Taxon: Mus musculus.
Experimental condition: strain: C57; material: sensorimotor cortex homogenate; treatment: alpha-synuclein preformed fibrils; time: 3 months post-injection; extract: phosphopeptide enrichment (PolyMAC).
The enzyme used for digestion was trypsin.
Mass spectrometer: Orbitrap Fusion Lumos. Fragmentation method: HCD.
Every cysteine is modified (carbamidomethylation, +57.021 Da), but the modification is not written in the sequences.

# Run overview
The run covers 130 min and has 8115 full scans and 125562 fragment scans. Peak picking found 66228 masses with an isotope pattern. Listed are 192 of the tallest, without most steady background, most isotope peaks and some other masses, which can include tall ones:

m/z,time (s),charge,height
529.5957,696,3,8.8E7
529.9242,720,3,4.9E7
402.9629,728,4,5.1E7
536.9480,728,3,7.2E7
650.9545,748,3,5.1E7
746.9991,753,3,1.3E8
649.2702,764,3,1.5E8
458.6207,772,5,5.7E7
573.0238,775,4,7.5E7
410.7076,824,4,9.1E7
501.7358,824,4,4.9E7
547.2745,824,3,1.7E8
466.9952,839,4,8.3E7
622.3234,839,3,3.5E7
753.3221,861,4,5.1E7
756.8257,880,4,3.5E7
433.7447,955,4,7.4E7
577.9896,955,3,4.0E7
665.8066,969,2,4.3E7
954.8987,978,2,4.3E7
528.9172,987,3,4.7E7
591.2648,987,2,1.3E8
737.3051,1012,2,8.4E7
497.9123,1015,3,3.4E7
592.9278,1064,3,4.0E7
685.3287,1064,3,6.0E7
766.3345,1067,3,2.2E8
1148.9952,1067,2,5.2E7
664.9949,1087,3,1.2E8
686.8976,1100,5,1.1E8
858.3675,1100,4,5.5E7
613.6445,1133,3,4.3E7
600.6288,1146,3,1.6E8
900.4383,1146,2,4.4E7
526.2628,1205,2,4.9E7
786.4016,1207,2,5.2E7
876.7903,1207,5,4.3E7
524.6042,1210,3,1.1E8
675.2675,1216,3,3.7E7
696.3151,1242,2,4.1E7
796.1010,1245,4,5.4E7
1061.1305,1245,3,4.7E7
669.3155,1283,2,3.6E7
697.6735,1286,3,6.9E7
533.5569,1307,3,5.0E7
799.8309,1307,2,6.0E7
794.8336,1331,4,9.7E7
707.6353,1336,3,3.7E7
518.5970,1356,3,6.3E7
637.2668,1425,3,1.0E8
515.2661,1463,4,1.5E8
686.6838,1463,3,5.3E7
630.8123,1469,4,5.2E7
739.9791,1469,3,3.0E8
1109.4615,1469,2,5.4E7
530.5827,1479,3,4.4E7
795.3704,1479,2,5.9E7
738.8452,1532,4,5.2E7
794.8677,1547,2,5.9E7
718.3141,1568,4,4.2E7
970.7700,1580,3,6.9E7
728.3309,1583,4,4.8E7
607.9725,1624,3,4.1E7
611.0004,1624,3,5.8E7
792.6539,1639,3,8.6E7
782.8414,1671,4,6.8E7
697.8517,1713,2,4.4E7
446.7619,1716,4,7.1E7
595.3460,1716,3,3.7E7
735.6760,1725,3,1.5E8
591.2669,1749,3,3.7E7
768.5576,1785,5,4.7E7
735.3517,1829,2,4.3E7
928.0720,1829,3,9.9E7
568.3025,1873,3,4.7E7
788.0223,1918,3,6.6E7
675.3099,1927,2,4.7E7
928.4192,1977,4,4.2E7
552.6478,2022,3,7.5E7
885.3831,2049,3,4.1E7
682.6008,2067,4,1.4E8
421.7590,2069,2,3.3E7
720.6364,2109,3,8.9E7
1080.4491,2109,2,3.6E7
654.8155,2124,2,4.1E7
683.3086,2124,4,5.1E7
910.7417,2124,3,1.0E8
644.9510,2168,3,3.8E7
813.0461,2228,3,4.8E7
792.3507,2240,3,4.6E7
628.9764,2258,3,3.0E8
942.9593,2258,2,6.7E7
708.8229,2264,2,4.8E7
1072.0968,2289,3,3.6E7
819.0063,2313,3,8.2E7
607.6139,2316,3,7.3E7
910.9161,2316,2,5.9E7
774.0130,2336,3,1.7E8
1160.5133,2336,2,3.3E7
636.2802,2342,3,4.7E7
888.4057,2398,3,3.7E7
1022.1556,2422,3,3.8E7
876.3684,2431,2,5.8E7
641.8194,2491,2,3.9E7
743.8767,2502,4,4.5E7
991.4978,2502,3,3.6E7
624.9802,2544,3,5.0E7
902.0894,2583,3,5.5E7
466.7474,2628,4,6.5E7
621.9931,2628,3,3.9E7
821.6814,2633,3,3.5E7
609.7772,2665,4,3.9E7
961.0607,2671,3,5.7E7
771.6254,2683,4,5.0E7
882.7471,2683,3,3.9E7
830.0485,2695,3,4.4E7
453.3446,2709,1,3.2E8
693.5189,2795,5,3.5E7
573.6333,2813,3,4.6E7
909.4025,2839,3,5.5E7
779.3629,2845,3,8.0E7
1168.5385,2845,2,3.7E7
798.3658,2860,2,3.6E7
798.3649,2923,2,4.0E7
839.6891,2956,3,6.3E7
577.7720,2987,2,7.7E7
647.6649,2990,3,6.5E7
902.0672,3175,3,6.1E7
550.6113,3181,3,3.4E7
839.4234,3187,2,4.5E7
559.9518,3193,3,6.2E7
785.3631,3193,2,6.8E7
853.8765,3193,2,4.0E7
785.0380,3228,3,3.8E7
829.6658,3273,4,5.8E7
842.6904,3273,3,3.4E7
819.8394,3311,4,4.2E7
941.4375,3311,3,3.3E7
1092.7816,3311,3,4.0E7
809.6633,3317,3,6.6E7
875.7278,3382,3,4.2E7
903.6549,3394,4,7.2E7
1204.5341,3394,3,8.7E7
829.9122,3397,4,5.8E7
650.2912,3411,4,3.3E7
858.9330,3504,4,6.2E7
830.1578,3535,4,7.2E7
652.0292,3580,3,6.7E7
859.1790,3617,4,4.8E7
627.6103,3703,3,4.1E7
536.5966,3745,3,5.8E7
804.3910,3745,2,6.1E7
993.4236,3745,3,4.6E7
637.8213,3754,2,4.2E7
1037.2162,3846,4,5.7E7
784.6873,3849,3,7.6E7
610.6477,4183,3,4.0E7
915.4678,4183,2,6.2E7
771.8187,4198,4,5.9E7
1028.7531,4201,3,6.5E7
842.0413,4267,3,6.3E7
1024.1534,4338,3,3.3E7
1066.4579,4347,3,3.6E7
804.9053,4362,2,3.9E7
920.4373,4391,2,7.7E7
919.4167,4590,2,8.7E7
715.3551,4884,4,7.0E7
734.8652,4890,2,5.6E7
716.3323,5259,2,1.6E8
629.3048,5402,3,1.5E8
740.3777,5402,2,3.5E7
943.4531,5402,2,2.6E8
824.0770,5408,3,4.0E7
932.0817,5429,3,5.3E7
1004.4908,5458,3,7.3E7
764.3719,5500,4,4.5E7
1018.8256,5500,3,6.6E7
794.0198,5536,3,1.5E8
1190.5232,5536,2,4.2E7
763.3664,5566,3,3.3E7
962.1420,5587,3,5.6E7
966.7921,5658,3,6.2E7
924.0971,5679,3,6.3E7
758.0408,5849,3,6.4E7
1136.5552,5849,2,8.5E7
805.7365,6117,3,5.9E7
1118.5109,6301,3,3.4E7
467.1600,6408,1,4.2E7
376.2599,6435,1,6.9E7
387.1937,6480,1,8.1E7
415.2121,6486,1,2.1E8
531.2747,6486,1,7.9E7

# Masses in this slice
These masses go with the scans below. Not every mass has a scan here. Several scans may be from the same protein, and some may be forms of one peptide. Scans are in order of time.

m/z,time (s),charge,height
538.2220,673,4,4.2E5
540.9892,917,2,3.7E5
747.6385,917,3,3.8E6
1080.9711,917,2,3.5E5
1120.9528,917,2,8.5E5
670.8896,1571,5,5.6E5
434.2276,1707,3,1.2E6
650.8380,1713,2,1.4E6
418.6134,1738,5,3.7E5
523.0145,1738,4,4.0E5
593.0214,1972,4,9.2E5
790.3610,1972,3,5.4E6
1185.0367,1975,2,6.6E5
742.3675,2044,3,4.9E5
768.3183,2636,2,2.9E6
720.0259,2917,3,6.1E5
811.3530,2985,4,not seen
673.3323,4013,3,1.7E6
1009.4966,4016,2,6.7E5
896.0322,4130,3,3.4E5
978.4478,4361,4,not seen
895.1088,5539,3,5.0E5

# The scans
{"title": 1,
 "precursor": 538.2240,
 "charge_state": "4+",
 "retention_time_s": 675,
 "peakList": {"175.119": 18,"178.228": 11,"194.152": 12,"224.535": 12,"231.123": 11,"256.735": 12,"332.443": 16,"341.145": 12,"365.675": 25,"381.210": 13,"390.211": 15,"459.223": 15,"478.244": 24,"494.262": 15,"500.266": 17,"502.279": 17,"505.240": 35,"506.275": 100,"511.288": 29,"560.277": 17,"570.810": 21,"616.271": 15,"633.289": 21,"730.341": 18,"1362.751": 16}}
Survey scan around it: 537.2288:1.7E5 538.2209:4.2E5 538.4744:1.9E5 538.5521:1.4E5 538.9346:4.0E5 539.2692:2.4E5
Identified fragments: [(175.119, "y(1)+ +R"), (390.211, "y(3)+ +TN"), (505.240, "y(4)+ +D"), (633.289, "y(5)+ +Q"), (730.341, "y(6)+ +P"), (365.675, "y(6)++"), (616.271, "y(5)-NH3+"), (341.145, "int PQD")]
Candidates:
1) SSHCDS[+79.9663]PPRSQTPQDTNR (possible, 50%)
2) SSHCDSPPRSQT[+79.9663]PQDTNR (unlikely, 10%)
3) S[+79.9663]SHCDSPPRSQTPQDTNR (unlikely, 10%)
4) SS[+79.9663]HCDSPPRSQTPQDTNR (unlikely, 10%)
5) something else (unlikely, 20%)
The doubt is over which residue is modified.
From: BCL2/adenovirus E1B 19 kDa protein-interacting protein 3 (Bnip3, O55003), if the peptide is right

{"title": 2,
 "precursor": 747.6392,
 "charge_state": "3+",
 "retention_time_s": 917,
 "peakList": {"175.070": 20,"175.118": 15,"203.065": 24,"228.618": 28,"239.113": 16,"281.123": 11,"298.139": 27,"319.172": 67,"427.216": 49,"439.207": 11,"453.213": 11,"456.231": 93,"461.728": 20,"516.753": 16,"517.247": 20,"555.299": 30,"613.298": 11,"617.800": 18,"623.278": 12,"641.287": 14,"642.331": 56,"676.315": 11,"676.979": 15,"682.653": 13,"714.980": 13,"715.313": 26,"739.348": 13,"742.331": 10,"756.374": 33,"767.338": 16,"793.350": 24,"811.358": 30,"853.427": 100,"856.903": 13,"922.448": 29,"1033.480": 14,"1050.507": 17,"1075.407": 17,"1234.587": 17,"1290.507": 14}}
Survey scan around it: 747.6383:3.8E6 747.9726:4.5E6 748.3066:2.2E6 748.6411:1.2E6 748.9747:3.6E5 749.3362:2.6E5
Identified fragments: [(175.118, "y(1)+ +R"), (319.172, "y(3)+ +GS"), (456.231, "y(4)+ +H"), (228.618, "y(4)++"), (555.299, "y(5)+ +V"), (642.331, "y(6)+ +S"), (756.374, "y(7)+ +N"), (853.427, "y(8)+ +P"), (427.216, "y(8)++"), (203.065, "b(2)+ +DS"), (641.287, "b(6)+"), (742.331, "b(7)+ +T"), (439.207, "y(4)-NH3+"), (739.348, "y(7)-NH3+"), (922.448, "y(9)-H3PO4+"), (461.728, "y(9)-H3PO4++"), (1050.507, "y(10)-H3PO4+"), (1234.587, "y(12)-H3PO4+"), (617.800, "y(12)-H3PO4++"), (298.139, "b(3)-H2O+"), (623.278, "b(6)-H2O+"), (811.358, "b(8)-H3PO4+"), (1075.407, "b(10)-H2O+"), (1290.507, "b(12)-H3PO4+"), (175.070, "a(2)+"), (714.980, "parent-H3PO4+++"), (239.113, "int TH"), (715.313, "parent-H3PO4+++ isotope")]
Candidates:
1) DSLSTHTS[+79.9663]PSQS[+79.9663]PNSVHGSR (probable, 95%)
From: Rabenosyn-5 (Rbsn, Q80Y56)

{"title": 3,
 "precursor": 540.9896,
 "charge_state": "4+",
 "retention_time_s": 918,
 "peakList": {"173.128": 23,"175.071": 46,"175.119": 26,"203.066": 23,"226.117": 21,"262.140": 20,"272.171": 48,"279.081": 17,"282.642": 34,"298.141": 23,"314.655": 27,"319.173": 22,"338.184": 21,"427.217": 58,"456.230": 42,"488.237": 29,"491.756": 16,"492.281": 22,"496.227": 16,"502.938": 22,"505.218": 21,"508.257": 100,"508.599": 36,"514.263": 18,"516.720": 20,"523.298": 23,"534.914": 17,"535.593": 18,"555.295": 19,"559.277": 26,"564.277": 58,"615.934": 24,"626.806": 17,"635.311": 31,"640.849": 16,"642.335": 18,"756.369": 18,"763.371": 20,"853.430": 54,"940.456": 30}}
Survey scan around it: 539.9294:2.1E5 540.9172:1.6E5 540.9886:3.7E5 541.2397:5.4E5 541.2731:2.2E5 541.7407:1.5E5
Against scan 2, the neutral mass is about 79.97 Da lighter. Shared peaks include that scan's y(1)+, y(3)+, y(4)+, y(5)+, y(6)+, y(7)+, y(8)+ and y(8)++.
Identified fragments: [(175.119, "y(1)+ +R"), (319.173, "y(3)+ +GS"), (456.230, "y(4)+ +H"), (555.295, "y(5)+ +V"), (642.335, "y(6)+ +S"), (756.369, "y(7)+ +N"), (853.430, "y(8)+ +P"), (427.217, "y(8)++"), (940.456, "y(9)+ +S"), (626.806, "y(12)++ +PSQ"), (615.934, "y(17)+++"), (203.066, "b(2)+ +DS"), (298.141, "b(3)-H2O+"), (175.071, "a(2)+")]
Candidates:
1) DSLSTHTS[+79.9663]PSQSPNSVHGSR (likely, 70%)
2) DSLS[+79.9663]THTSPSQSPNSVHGSR (unlikely, 10%)
3) DSLSTHT[+79.9663]SPSQSPNSVHGSR (unlikely, 10%)
4) DSLST[+79.9663]HTSPSQSPNSVHGSR (unlikely, 5%)
The doubt is over which residue is modified.
From: Rabenosyn-5 (Rbsn, Q80Y56)

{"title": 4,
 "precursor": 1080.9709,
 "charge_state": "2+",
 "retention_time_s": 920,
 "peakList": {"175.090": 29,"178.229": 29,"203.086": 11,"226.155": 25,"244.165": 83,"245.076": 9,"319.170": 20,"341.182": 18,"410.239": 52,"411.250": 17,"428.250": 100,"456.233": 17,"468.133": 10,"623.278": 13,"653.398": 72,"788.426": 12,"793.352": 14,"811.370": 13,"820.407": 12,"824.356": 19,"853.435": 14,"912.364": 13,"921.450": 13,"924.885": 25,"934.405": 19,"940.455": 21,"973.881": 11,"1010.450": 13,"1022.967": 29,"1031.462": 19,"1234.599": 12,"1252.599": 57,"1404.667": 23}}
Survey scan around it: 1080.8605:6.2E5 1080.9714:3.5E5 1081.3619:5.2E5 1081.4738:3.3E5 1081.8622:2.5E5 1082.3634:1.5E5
Compared with scan 2, the neutral mass is about 79.97 Da lighter. Recurring here: scan 2's y(3)+, y(4)+ and y(8)+.
Identified fragments: [(319.170, "y(3)+ +GSR"), (456.233, "y(4)+ +H"), (853.435, "y(8)+"), (940.455, "y(9)+ +S"), (1252.599, "y(12)+ +PSQ"), (1234.599, "y(12)-H2O+"), (623.278, "b(6)-H2O+"), (811.370, "b(8)-H3PO4+")]
Candidates:
1) DSLSTHTS[+79.9663]PSQSPNSVHGSR (likely, 65%)
2) DSLS[+79.9663]THTSPSQSPNSVHGSR (unlikely, 5%)
3) DS[+79.9663]LSTHTSPSQSPNSVHGSR (unlikely, 5%)
4) DSLST[+79.9663]HTSPSQSPNSVHGSR (unlikely, 5%)
5) something else (unlikely, 20%)
The doubt is over which residue is modified.
From: Rabenosyn-5 (Rbsn, Q80Y56)

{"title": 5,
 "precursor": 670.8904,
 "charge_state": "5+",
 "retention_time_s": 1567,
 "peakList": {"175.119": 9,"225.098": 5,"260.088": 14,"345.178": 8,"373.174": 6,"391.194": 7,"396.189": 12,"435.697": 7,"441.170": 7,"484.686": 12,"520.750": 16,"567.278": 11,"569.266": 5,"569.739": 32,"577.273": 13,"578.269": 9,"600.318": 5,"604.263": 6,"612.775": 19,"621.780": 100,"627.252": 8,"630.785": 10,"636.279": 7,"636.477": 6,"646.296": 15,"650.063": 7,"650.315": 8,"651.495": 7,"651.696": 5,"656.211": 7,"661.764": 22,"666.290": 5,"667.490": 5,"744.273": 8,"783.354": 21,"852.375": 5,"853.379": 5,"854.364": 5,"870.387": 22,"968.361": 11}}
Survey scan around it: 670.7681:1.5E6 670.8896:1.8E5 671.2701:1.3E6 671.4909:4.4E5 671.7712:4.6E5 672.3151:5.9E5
Identified fragments: [(567.278, "y(5)+"), (396.189, "y(7)++ +SH"), (853.379, "y(15)++"), (569.266, "y(15)+++"), (656.211, "b(6)-H3PO4+"), (667.490, "parent-NH3^5")]
Candidates:
1) SSHCDS[+79.9663]PPRSQTPQDTNRAEIDSHSFGEK (unlikely, 25%)
2) S[+79.9663]SHCDSPPRSQTPQDTNRAEIDSHSFGEK (unlikely, 15%)
3) SS[+79.9663]HCDSPPRSQTPQDTNRAEIDSHSFGEK (unlikely, 5%)
4) SSHCDSPPRSQT[+79.9663]PQDTNRAEIDSHSFGEK (unlikely, 5%)
5) something else (possible, 50%)
The doubt is over which residue is modified.
From: BCL2/adenovirus E1B 19 kDa protein-interacting protein 3 (Bnip3, O55003), if the peptide is right

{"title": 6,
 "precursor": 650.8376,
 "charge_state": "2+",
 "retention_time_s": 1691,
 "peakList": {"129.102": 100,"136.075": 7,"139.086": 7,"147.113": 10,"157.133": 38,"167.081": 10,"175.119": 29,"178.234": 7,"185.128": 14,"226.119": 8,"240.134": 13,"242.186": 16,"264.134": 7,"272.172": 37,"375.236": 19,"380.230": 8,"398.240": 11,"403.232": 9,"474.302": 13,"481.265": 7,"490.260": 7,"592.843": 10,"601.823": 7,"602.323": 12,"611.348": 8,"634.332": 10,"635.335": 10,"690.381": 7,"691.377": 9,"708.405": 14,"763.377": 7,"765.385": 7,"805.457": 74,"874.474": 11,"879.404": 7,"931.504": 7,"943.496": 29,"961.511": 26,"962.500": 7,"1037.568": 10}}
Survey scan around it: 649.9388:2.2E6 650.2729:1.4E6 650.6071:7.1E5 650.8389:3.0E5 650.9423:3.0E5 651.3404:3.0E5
Identified fragments: [(175.119, "y(1)+ +R"), (272.172, "y(2)+ +P"), (611.348, "y(5)+ +PLE"), (708.405, "y(6)+ +P"), (805.457, "y(7)+ +P"), (403.232, "y(7)++"), (242.186, "b(2)+ +LK"), (691.377, "y(6)-NH3+"), (874.474, "y(8)-H3PO4+"), (961.511, "y(9)-H3PO4+"), (398.240, "b(4)-H3PO4+")]
Candidates:
1) LKSS[+79.9663]PPPLEPR (probable, 90%)
2) LKS[+79.9663]SPPPLEPR (unlikely, 5%)
The doubt is over which residue is modified.
From: Glutamate receptor interacting protein 2 (Grip2, G3XA20)

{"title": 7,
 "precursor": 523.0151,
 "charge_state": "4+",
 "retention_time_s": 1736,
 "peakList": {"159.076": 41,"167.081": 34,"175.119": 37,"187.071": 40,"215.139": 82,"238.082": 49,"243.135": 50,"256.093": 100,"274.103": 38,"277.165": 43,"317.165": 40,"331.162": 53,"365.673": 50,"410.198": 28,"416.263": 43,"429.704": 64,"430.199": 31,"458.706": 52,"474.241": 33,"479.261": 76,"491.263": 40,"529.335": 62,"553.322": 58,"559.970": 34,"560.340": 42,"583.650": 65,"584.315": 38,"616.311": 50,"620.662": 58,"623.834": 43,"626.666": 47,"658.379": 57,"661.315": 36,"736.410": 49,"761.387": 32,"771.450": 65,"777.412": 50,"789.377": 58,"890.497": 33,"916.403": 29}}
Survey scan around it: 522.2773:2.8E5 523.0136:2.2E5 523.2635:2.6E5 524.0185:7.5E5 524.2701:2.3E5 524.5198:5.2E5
Identified fragments: [(175.119, "y(1)+ +R"), (416.263, "y(3)+ +LQ"), (553.322, "y(4)+ +H"), (277.165, "y(4)++"), (777.412, "y(6)+ +SH"), (890.497, "y(7)+ +L"), (623.834, "y(10)++ +NEI"), (736.410, "y(12)++ +PK"), (616.311, "y(15)+++ +AHS[+79.9663]"), (243.135, "b(2)+ +LE"), (215.139, "a(2)+")]
Candidates:
1) LEAHS[+79.9663]PKNEILSHHLQR (confident, 99%)
From: Pleckstrin homology domain containing, family A member 5 (Plekha5, E9Q6H8)

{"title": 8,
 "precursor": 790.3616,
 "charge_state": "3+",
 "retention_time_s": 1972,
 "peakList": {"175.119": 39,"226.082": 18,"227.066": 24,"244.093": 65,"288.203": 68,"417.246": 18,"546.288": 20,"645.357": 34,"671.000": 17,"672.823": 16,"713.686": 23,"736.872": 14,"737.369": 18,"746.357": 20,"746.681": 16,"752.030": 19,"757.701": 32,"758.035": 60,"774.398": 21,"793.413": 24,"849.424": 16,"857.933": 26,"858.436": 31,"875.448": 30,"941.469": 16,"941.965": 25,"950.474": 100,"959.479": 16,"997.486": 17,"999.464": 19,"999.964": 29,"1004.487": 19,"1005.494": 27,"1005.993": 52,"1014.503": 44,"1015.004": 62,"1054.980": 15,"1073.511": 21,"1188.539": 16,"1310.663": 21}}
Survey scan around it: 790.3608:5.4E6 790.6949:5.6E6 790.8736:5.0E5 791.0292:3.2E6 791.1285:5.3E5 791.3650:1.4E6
Identified fragments: [(175.119, "y(1)+ +R"), (288.203, "y(2)+ +L"), (417.246, "y(3)+ +E"), (546.288, "y(4)+ +E"), (645.357, "y(5)+ +V"), (774.398, "y(6)+ +E"), (875.448, "y(7)+ +T"), (1004.487, "y(8)+ +E"), (999.464, "y(16)++"), (244.093, "b(2)+ +DQ"), (1073.511, "y(9)-H3PO4+"), (1188.539, "y(10)-H3PO4+"), (672.823, "y(11)-H3PO4++"), (736.872, "y(12)-H3PO4++"), (793.413, "y(13)-H3PO4++"), (857.933, "y(14)-H3PO4++"), (950.474, "y(16)-H3PO4++"), (1014.503, "y(17)-H3PO4++"), (1054.980, "y(17)-NH3++"), (226.082, "b(2)-H2O+"), (227.066, "b(2)-NH3+"), (757.701, "parent-H3PO4+++"), (737.369, "y(12)-H3PO4++ isotope"), (758.035, "parent-H3PO4+++ isotope"), (858.436, "y(14)-H3PO4++ isotope"), (999.964, "y(16)++ isotope"), (1015.004, "y(17)-H3PO4++ isotope")]
Candidates:
1) DQQGQELKRDS[+79.9663]ETEVEELR (confident, 99%)
From: Oxidation resistance protein 1 (Oxr1, Q4KMM3)

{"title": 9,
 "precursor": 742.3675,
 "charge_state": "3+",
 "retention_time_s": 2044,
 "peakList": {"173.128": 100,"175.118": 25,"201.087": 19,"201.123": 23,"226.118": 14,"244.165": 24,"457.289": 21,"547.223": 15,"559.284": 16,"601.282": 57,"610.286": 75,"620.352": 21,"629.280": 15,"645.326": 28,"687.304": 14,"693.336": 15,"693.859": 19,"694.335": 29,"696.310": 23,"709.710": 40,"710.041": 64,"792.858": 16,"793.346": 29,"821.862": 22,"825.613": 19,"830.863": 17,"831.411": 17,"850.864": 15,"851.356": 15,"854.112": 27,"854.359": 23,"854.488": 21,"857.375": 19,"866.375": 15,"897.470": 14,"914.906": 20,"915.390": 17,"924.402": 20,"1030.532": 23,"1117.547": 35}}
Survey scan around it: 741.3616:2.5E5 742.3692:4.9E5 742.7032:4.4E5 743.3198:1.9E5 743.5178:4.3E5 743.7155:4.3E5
Identified fragments: [(175.118, "y(1)+ +R"), (457.289, "y(4)+ +GKP"), (1030.532, "y(10)+"), (1117.547, "y(11)+ +S"), (559.284, "y(11)++"), (897.470, "b(9)-H3PO4+"), (709.710, "parent-H3PO4+++"), (710.041, "parent-H3PO4+++ isotope")]
Candidates:
1) REGS[+79.9663]TLGLTISGGTDKDGKPR (possible, 45%)
2) REGST[+79.9663]LGLTISGGTDKDGKPR (unlikely, 25%)
3) REGSTLGLT[+79.9663]ISGGTDKDGKPR (unlikely, 15%)
The doubt is over which residue is modified.
From: Glutamate receptor interacting protein 2 (Grip2, G3XA20)

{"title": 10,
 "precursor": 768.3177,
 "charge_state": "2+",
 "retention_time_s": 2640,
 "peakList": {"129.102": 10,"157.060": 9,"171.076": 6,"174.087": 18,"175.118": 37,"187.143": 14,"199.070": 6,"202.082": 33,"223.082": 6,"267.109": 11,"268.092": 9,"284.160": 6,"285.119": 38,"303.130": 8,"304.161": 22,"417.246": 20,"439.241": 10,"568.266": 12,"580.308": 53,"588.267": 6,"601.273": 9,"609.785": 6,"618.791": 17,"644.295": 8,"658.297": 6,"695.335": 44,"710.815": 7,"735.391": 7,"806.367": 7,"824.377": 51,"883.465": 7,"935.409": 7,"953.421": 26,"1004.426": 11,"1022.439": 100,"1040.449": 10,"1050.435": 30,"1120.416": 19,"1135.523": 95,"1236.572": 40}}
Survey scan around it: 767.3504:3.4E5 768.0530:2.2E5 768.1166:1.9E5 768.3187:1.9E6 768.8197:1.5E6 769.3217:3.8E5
Identified fragments: [(175.118, "y(1)+ +R"), (304.161, "y(2)+ +E"), (417.246, "y(3)+ +I"), (580.308, "y(4)+ +Y"), (695.335, "y(5)+ +D"), (824.377, "y(6)+ +E"), (953.421, "y(7)+ +E"), (1120.416, "y(8)+ +S[+79.9663]"), (202.082, "b(2)+ +NS"), (303.130, "b(3)+ +T"), (806.367, "y(6)-H2O+"), (935.409, "y(7)-H2O+"), (1022.439, "y(8)-H3PO4+"), (1135.523, "y(9)-H3PO4+"), (568.266, "y(9)-H3PO4++"), (1236.572, "y(10)-H3PO4+"), (618.791, "y(10)-H3PO4++"), (285.119, "b(3)-H2O+"), (174.087, "a(2)+")]
Candidates:
1) NSTLS[+79.9663]EEDYIER (confident, 99%)
From: BCL2/adenovirus E1B 19 kDa protein-interacting protein 3 (Bnip3, O55003)

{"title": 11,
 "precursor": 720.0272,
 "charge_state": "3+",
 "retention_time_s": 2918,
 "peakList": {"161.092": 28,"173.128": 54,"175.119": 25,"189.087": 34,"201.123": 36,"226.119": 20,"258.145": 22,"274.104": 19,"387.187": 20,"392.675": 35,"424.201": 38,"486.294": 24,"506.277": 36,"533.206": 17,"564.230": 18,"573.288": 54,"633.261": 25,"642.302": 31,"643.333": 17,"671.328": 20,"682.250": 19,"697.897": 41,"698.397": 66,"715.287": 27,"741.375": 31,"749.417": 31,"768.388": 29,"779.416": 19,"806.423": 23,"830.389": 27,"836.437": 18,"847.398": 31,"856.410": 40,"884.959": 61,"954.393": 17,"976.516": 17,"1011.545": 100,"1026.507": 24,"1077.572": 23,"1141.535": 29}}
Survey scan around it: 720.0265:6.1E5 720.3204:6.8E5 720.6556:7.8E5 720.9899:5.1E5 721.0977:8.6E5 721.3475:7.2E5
Identified fragments: [(806.423, "y(8)+"), (976.516, "y(10)+ +GL"), (1077.572, "y(11)+ +T"), (836.437, "y(17)++"), (884.959, "y(18)++ +P"), (189.087, "b(2)+ +TS"), (161.092, "a(2)+")]
Candidates:
1) TSSNPGALSHETGLSGLETATK (probable, 90%)
From: Oxidation resistance protein 1 (Oxr1, Q4KMM3)

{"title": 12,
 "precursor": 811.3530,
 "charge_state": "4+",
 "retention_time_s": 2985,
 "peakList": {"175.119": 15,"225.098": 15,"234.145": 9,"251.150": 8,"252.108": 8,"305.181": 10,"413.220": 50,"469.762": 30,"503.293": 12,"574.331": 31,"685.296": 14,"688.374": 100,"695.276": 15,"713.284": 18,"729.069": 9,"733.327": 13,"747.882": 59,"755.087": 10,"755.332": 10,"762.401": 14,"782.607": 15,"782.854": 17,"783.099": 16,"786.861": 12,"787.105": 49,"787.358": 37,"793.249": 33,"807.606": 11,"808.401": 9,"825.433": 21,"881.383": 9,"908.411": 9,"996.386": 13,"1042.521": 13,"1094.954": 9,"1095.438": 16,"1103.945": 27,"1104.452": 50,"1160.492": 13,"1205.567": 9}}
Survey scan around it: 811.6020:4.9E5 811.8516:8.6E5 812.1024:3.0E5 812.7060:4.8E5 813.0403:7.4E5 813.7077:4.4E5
Identified fragments: [(175.119, "y(1)+ +R"), (503.293, "y(4)+ +TNL"), (574.331, "y(5)+ +A"), (688.374, "y(6)+ +N"), (825.433, "y(7)+ +H"), (413.220, "y(7)++"), (469.762, "y(8)++ +L"), (908.411, "y(24)+++"), (808.401, "y(7)-NH3+"), (881.383, "b(15)-H3PO4++"), (1103.945, "b(20)-H3PO4++"), (1160.492, "b(21)-H3PO4++"), (786.861, "parent-H3PO4++++"), (225.098, "int HS"), (251.150, "int LH"), (252.108, "int HN"), (1104.452, "b(20)-H3PO4++ isotope")]
Candidates:
1) KS[+79.9663]HSANDSEEFFREDDSGADLHNATNLR (unlikely, 35%)
2) KSHS[+79.9663]ANDSEEFFREDDSGADLHNATNLR (unlikely, 35%)
3) KSHSANDS[+79.9663]EEFFREDDSGADLHNATNLR (unlikely, 20%)
4) something else (unlikely, 10%)
The doubt is over which residue is modified.
From: Uncharacterized protein KIAA0930 homolog (Q3UE31)

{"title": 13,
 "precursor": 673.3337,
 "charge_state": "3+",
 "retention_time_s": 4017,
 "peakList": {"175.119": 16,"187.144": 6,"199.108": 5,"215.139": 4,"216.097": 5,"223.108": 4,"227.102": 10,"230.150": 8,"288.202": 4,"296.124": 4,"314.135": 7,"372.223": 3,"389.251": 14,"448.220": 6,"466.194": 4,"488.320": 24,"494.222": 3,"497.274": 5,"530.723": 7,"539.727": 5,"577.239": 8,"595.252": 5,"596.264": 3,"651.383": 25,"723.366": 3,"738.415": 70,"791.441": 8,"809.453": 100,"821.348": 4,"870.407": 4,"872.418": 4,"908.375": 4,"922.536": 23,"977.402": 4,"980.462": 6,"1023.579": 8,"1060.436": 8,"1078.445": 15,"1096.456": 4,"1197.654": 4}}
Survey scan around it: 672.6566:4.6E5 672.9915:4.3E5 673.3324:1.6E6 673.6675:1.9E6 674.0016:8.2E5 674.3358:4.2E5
Identified fragments: [(175.119, "y(1)+ +R"), (288.202, "y(2)+ +L"), (389.251, "y(3)+ +T"), (488.320, "y(4)+ +V"), (651.383, "y(5)+ +Y"), (738.415, "y(6)+ +S"), (809.453, "y(7)+ +A"), (922.536, "y(8)+ +I"), (1023.579, "y(9)+ +T"), (1197.654, "y(11)+ +SS"), (230.150, "b(2)+ +TK"), (595.252, "b(5)+ +S[+79.9663]PT"), (821.348, "b(7)+ +PE"), (908.375, "b(8)+ +S"), (1096.456, "b(10)+ +ST"), (372.223, "y(3)-NH3+"), (791.441, "y(7)-H2O+"), (497.274, "b(5)-H3PO4+"), (577.239, "b(5)-H2O+"), (723.366, "b(7)-H3PO4+"), (977.402, "b(9)-H2O+"), (1078.445, "b(10)-H2O+"), (539.727, "b(10)-H2O++"), (596.264, "b(11)-H2O++"), (187.144, "int TI-CO"), (199.108, "int PT"), (215.139, "int TI"), (227.102, "int PE"), (296.124, "int PES-H2O"), (314.135, "int PES")]
Candidates:
1) TKS[+79.9663]PTPESSTIASYVTLR (probable, 90%)
2) TKSPT[+79.9663]PESSTIASYVTLR (unlikely, 10%)
The doubt is over which residue is modified.
From: Pleckstrin homology domain containing, family A member 5 (Plekha5, E9Q6H8)

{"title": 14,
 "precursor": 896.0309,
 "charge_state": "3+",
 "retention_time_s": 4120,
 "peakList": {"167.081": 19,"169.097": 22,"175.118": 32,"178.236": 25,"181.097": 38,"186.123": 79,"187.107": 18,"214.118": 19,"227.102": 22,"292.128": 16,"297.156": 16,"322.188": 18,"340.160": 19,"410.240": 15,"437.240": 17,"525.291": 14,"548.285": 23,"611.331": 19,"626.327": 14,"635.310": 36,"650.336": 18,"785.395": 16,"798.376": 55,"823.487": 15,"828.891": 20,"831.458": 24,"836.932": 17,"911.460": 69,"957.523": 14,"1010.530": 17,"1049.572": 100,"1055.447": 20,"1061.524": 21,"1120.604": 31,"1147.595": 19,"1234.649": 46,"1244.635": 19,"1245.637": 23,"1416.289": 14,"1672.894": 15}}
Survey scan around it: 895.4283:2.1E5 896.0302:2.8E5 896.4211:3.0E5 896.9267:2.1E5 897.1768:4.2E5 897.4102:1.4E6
Identified fragments: [(175.118, "y(1)+ +R"), (322.188, "y(2)+ +F"), (548.285, "y(4)+ +PE"), (635.310, "y(5)+ +S"), (798.376, "y(6)+ +Y"), (911.460, "y(7)+ +L"), (1010.530, "y(8)+ +V"), (1147.595, "y(9)+ +H"), (1244.635, "y(10)+ +P"), (214.118, "b(2)+ +NV"), (828.891, "y(15)-H3PO4++"), (297.156, "b(3)-H2O+"), (186.123, "a(2)+"), (227.102, "int PE"), (1245.637, "y(10)+ isotope")]
Candidates:
1) NVTESS[+79.9663]SFS[+79.9663]GGDNPHVLYSPEFR (unlikely, 25%)
2) NVTES[+79.9663]SSFS[+79.9663]GGDNPHVLYSPEFR (unlikely, 25%)
3) NVT[+79.9663]ESSSFS[+79.9663]GGDNPHVLYSPEFR (unlikely, 25%)
4) NVTESSS[+79.9663]FS[+79.9663]GGDNPHVLYSPEFR (unlikely, 15%)
The doubt is over which residue is modified.
From: Myelin-associated glycoprotein (Mag, P20917)

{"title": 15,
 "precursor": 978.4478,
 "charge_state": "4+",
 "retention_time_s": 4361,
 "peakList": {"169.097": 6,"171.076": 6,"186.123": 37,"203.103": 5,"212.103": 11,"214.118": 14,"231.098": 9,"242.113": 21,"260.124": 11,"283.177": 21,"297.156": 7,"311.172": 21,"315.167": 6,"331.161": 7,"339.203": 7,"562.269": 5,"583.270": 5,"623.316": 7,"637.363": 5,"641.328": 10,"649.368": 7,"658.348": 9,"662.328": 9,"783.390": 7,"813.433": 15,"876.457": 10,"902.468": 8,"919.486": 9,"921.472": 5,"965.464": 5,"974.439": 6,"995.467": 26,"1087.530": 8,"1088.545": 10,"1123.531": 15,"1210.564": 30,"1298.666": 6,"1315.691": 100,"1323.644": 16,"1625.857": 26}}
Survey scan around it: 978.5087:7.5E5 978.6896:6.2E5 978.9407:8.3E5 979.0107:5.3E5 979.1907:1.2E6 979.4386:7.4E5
Identified fragments: [(783.390, "y(6)+"), (995.467, "y(8)+ +PD"), (1123.531, "y(10)+ +GA"), (562.269, "y(10)++"), (1210.564, "y(11)+ +S"), (1323.644, "y(12)+ +I"), (662.328, "y(12)++"), (214.118, "b(2)+ +NV"), (315.167, "b(3)+ +T"), (297.156, "b(3)-H2O+"), (186.123, "a(2)+")]
Candidates:
1) NVTESSSFSGGDNPHVLYS[+79.9663]PEFRISGAPDKYESEK (unlikely, 20%)
2) NVTESSSFSGGDNPHVLY[+79.9663]SPEFRISGAPDKYESEK (unlikely, 15%)
3) NVTESS[+79.9663]SFSGGDNPHVLYSPEFRISGAPDKYESEK (unlikely, 5%)
4) NVTESSS[+79.9663]FSGGDNPHVLYSPEFRISGAPDKYESEK (unlikely, 5%)
5) something else (possible, 55%)
The doubt is over which residue is modified.
From: Myelin-associated glycoprotein (Mag, P20917), if the peptide is right
Probable co-eluting peptide: TSAAPGGVPLQPQDLEFTK, 2+, precursor 978.51. Ions: b(3)+ 260.124, b(4)+ 331.161, b(8)+ 641.328, y(11)+ 1315.691, y(15)+ 1625.857

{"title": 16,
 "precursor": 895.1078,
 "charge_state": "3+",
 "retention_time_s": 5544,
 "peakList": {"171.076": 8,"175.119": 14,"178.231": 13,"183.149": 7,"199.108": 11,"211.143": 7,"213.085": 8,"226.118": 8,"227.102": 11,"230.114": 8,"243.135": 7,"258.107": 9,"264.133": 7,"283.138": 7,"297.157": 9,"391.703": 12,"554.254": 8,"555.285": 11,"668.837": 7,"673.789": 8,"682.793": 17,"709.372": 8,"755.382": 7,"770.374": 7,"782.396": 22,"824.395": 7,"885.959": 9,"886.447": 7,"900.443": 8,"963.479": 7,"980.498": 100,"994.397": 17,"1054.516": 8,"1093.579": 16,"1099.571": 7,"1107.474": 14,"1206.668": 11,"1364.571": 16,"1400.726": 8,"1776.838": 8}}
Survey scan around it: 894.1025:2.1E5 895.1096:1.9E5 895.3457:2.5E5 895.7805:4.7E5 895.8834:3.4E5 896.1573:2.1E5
Identified fragments: [(175.119, "y(1)+ +R"), (782.396, "y(6)+"), (391.703, "y(6)++"), (980.498, "y(8)+ +PT"), (1093.579, "y(9)+ +L"), (1206.668, "y(10)+ +L"), (994.397, "b(8)+"), (1107.474, "b(9)+ +L"), (1364.571, "b(11)+ +QE"), (682.793, "b(11)++"), (554.254, "y(4)-H2O+"), (963.479, "y(8)-NH3+"), (555.285, "b(5)-H3PO4+"), (673.789, "b(11)-H2O++"), (183.149, "int LP-CO"), (199.108, "int PT"), (211.143, "int LP"), (227.102, "int PE"), (230.114, "int QE-CO"), (243.135, "int EL"), (258.107, "int QE")]
Candidates:
1) EVRTS[+79.9663]PEDLQELLLPTPLEMHR (likely, 80%)
2) EVRT[+79.9663]SPEDLQELLLPTPLEMHR (unlikely, 10%)
The doubt is over which residue is modified.
From: Glutamate receptor interacting protein 2 (Grip2, G3XA20)

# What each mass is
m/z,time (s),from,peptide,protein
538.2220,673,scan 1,SSHCDS[+79.9663]PPRSQTPQDTNR (uncertain),"Bnip3, if the peptide is right"
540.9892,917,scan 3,DSLSTHTS[+79.9663]PSQSPNSVHGSR (site uncertain),Rbsn
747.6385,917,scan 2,DSLSTHTS[+79.9663]PSQS[+79.9663]PNSVHGSR,Rbsn
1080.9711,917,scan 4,DSLSTHTS[+79.9663]PSQSPNSVHGSR (site uncertain),Rbsn
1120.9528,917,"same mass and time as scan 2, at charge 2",DSLSTHTS[+79.9663]PSQS[+79.9663]PNSVHGSR,Rbsn
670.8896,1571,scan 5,SSHCDS[+79.9663]PPRSQTPQDTNRAEIDSHSFGEK (only a guess),"Bnip3, if the peptide is right"
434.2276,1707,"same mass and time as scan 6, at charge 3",LKSS[+79.9663]PPPLEPR (site uncertain),Grip2
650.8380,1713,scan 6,LKSS[+79.9663]PPPLEPR (site uncertain),Grip2
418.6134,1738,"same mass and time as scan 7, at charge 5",LEAHS[+79.9663]PKNEILSHHLQR,Plekha5
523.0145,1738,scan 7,LEAHS[+79.9663]PKNEILSHHLQR,Plekha5
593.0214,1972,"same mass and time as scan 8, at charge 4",DQQGQELKRDS[+79.9663]ETEVEELR,Oxr1
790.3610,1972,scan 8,DQQGQELKRDS[+79.9663]ETEVEELR,Oxr1
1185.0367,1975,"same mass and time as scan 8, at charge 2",DQQGQELKRDS[+79.9663]ETEVEELR,Oxr1
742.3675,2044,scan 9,REGS[+79.9663]TLGLTISGGTDKDGKPR (site uncertain),Grip2
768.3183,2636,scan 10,NSTLS[+79.9663]EEDYIER,Bnip3
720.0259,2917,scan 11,TSSNPGALSHETGLSGLETATK,Oxr1
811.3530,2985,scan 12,KS[+79.9663]HSANDSEEFFREDDSGADLHNATNLR (site uncertain),Uncharacterized protein KIAA0930 homolog (Q3UE31)
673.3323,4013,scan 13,TKS[+79.9663]PTPESSTIASYVTLR (site uncertain),Plekha5
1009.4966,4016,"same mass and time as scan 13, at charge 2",TKS[+79.9663]PTPESSTIASYVTLR (site uncertain),Plekha5
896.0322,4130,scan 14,NVTESS[+79.9663]SFS[+79.9663]GGDNPHVLYSPEFR (site uncertain),Mag
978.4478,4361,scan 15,NVTESSSFSGGDNPHVLYS[+79.9663]PEFRISGAPDKYESEK (only a guess),"Mag, if the peptide is right"
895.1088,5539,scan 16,EVRTS[+79.9663]PEDLQELLLPTPLEMHR (site uncertain),Grip2

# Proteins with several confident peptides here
- Scans 6, 9 and 16: 3 peptides of Glutamate receptor interacting protein 2 (Grip2, G3XA20). These scans cover residues 59-79, 823-833 and 920-941 of its 1042 residues.
- Scans 7 and 13: 2 peptides of Pleckstrin homology domain containing, family A member 5 (Plekha5, E9Q6H8). These scans cover residues 655-671 and 1018-1035 of its 1269 residues.
- Scans 8 and 11: 2 peptides of Oxidation resistance protein 1 (Oxr1, Q4KMM3). These scans cover residues 394-415 and 478-496 of its 866 residues.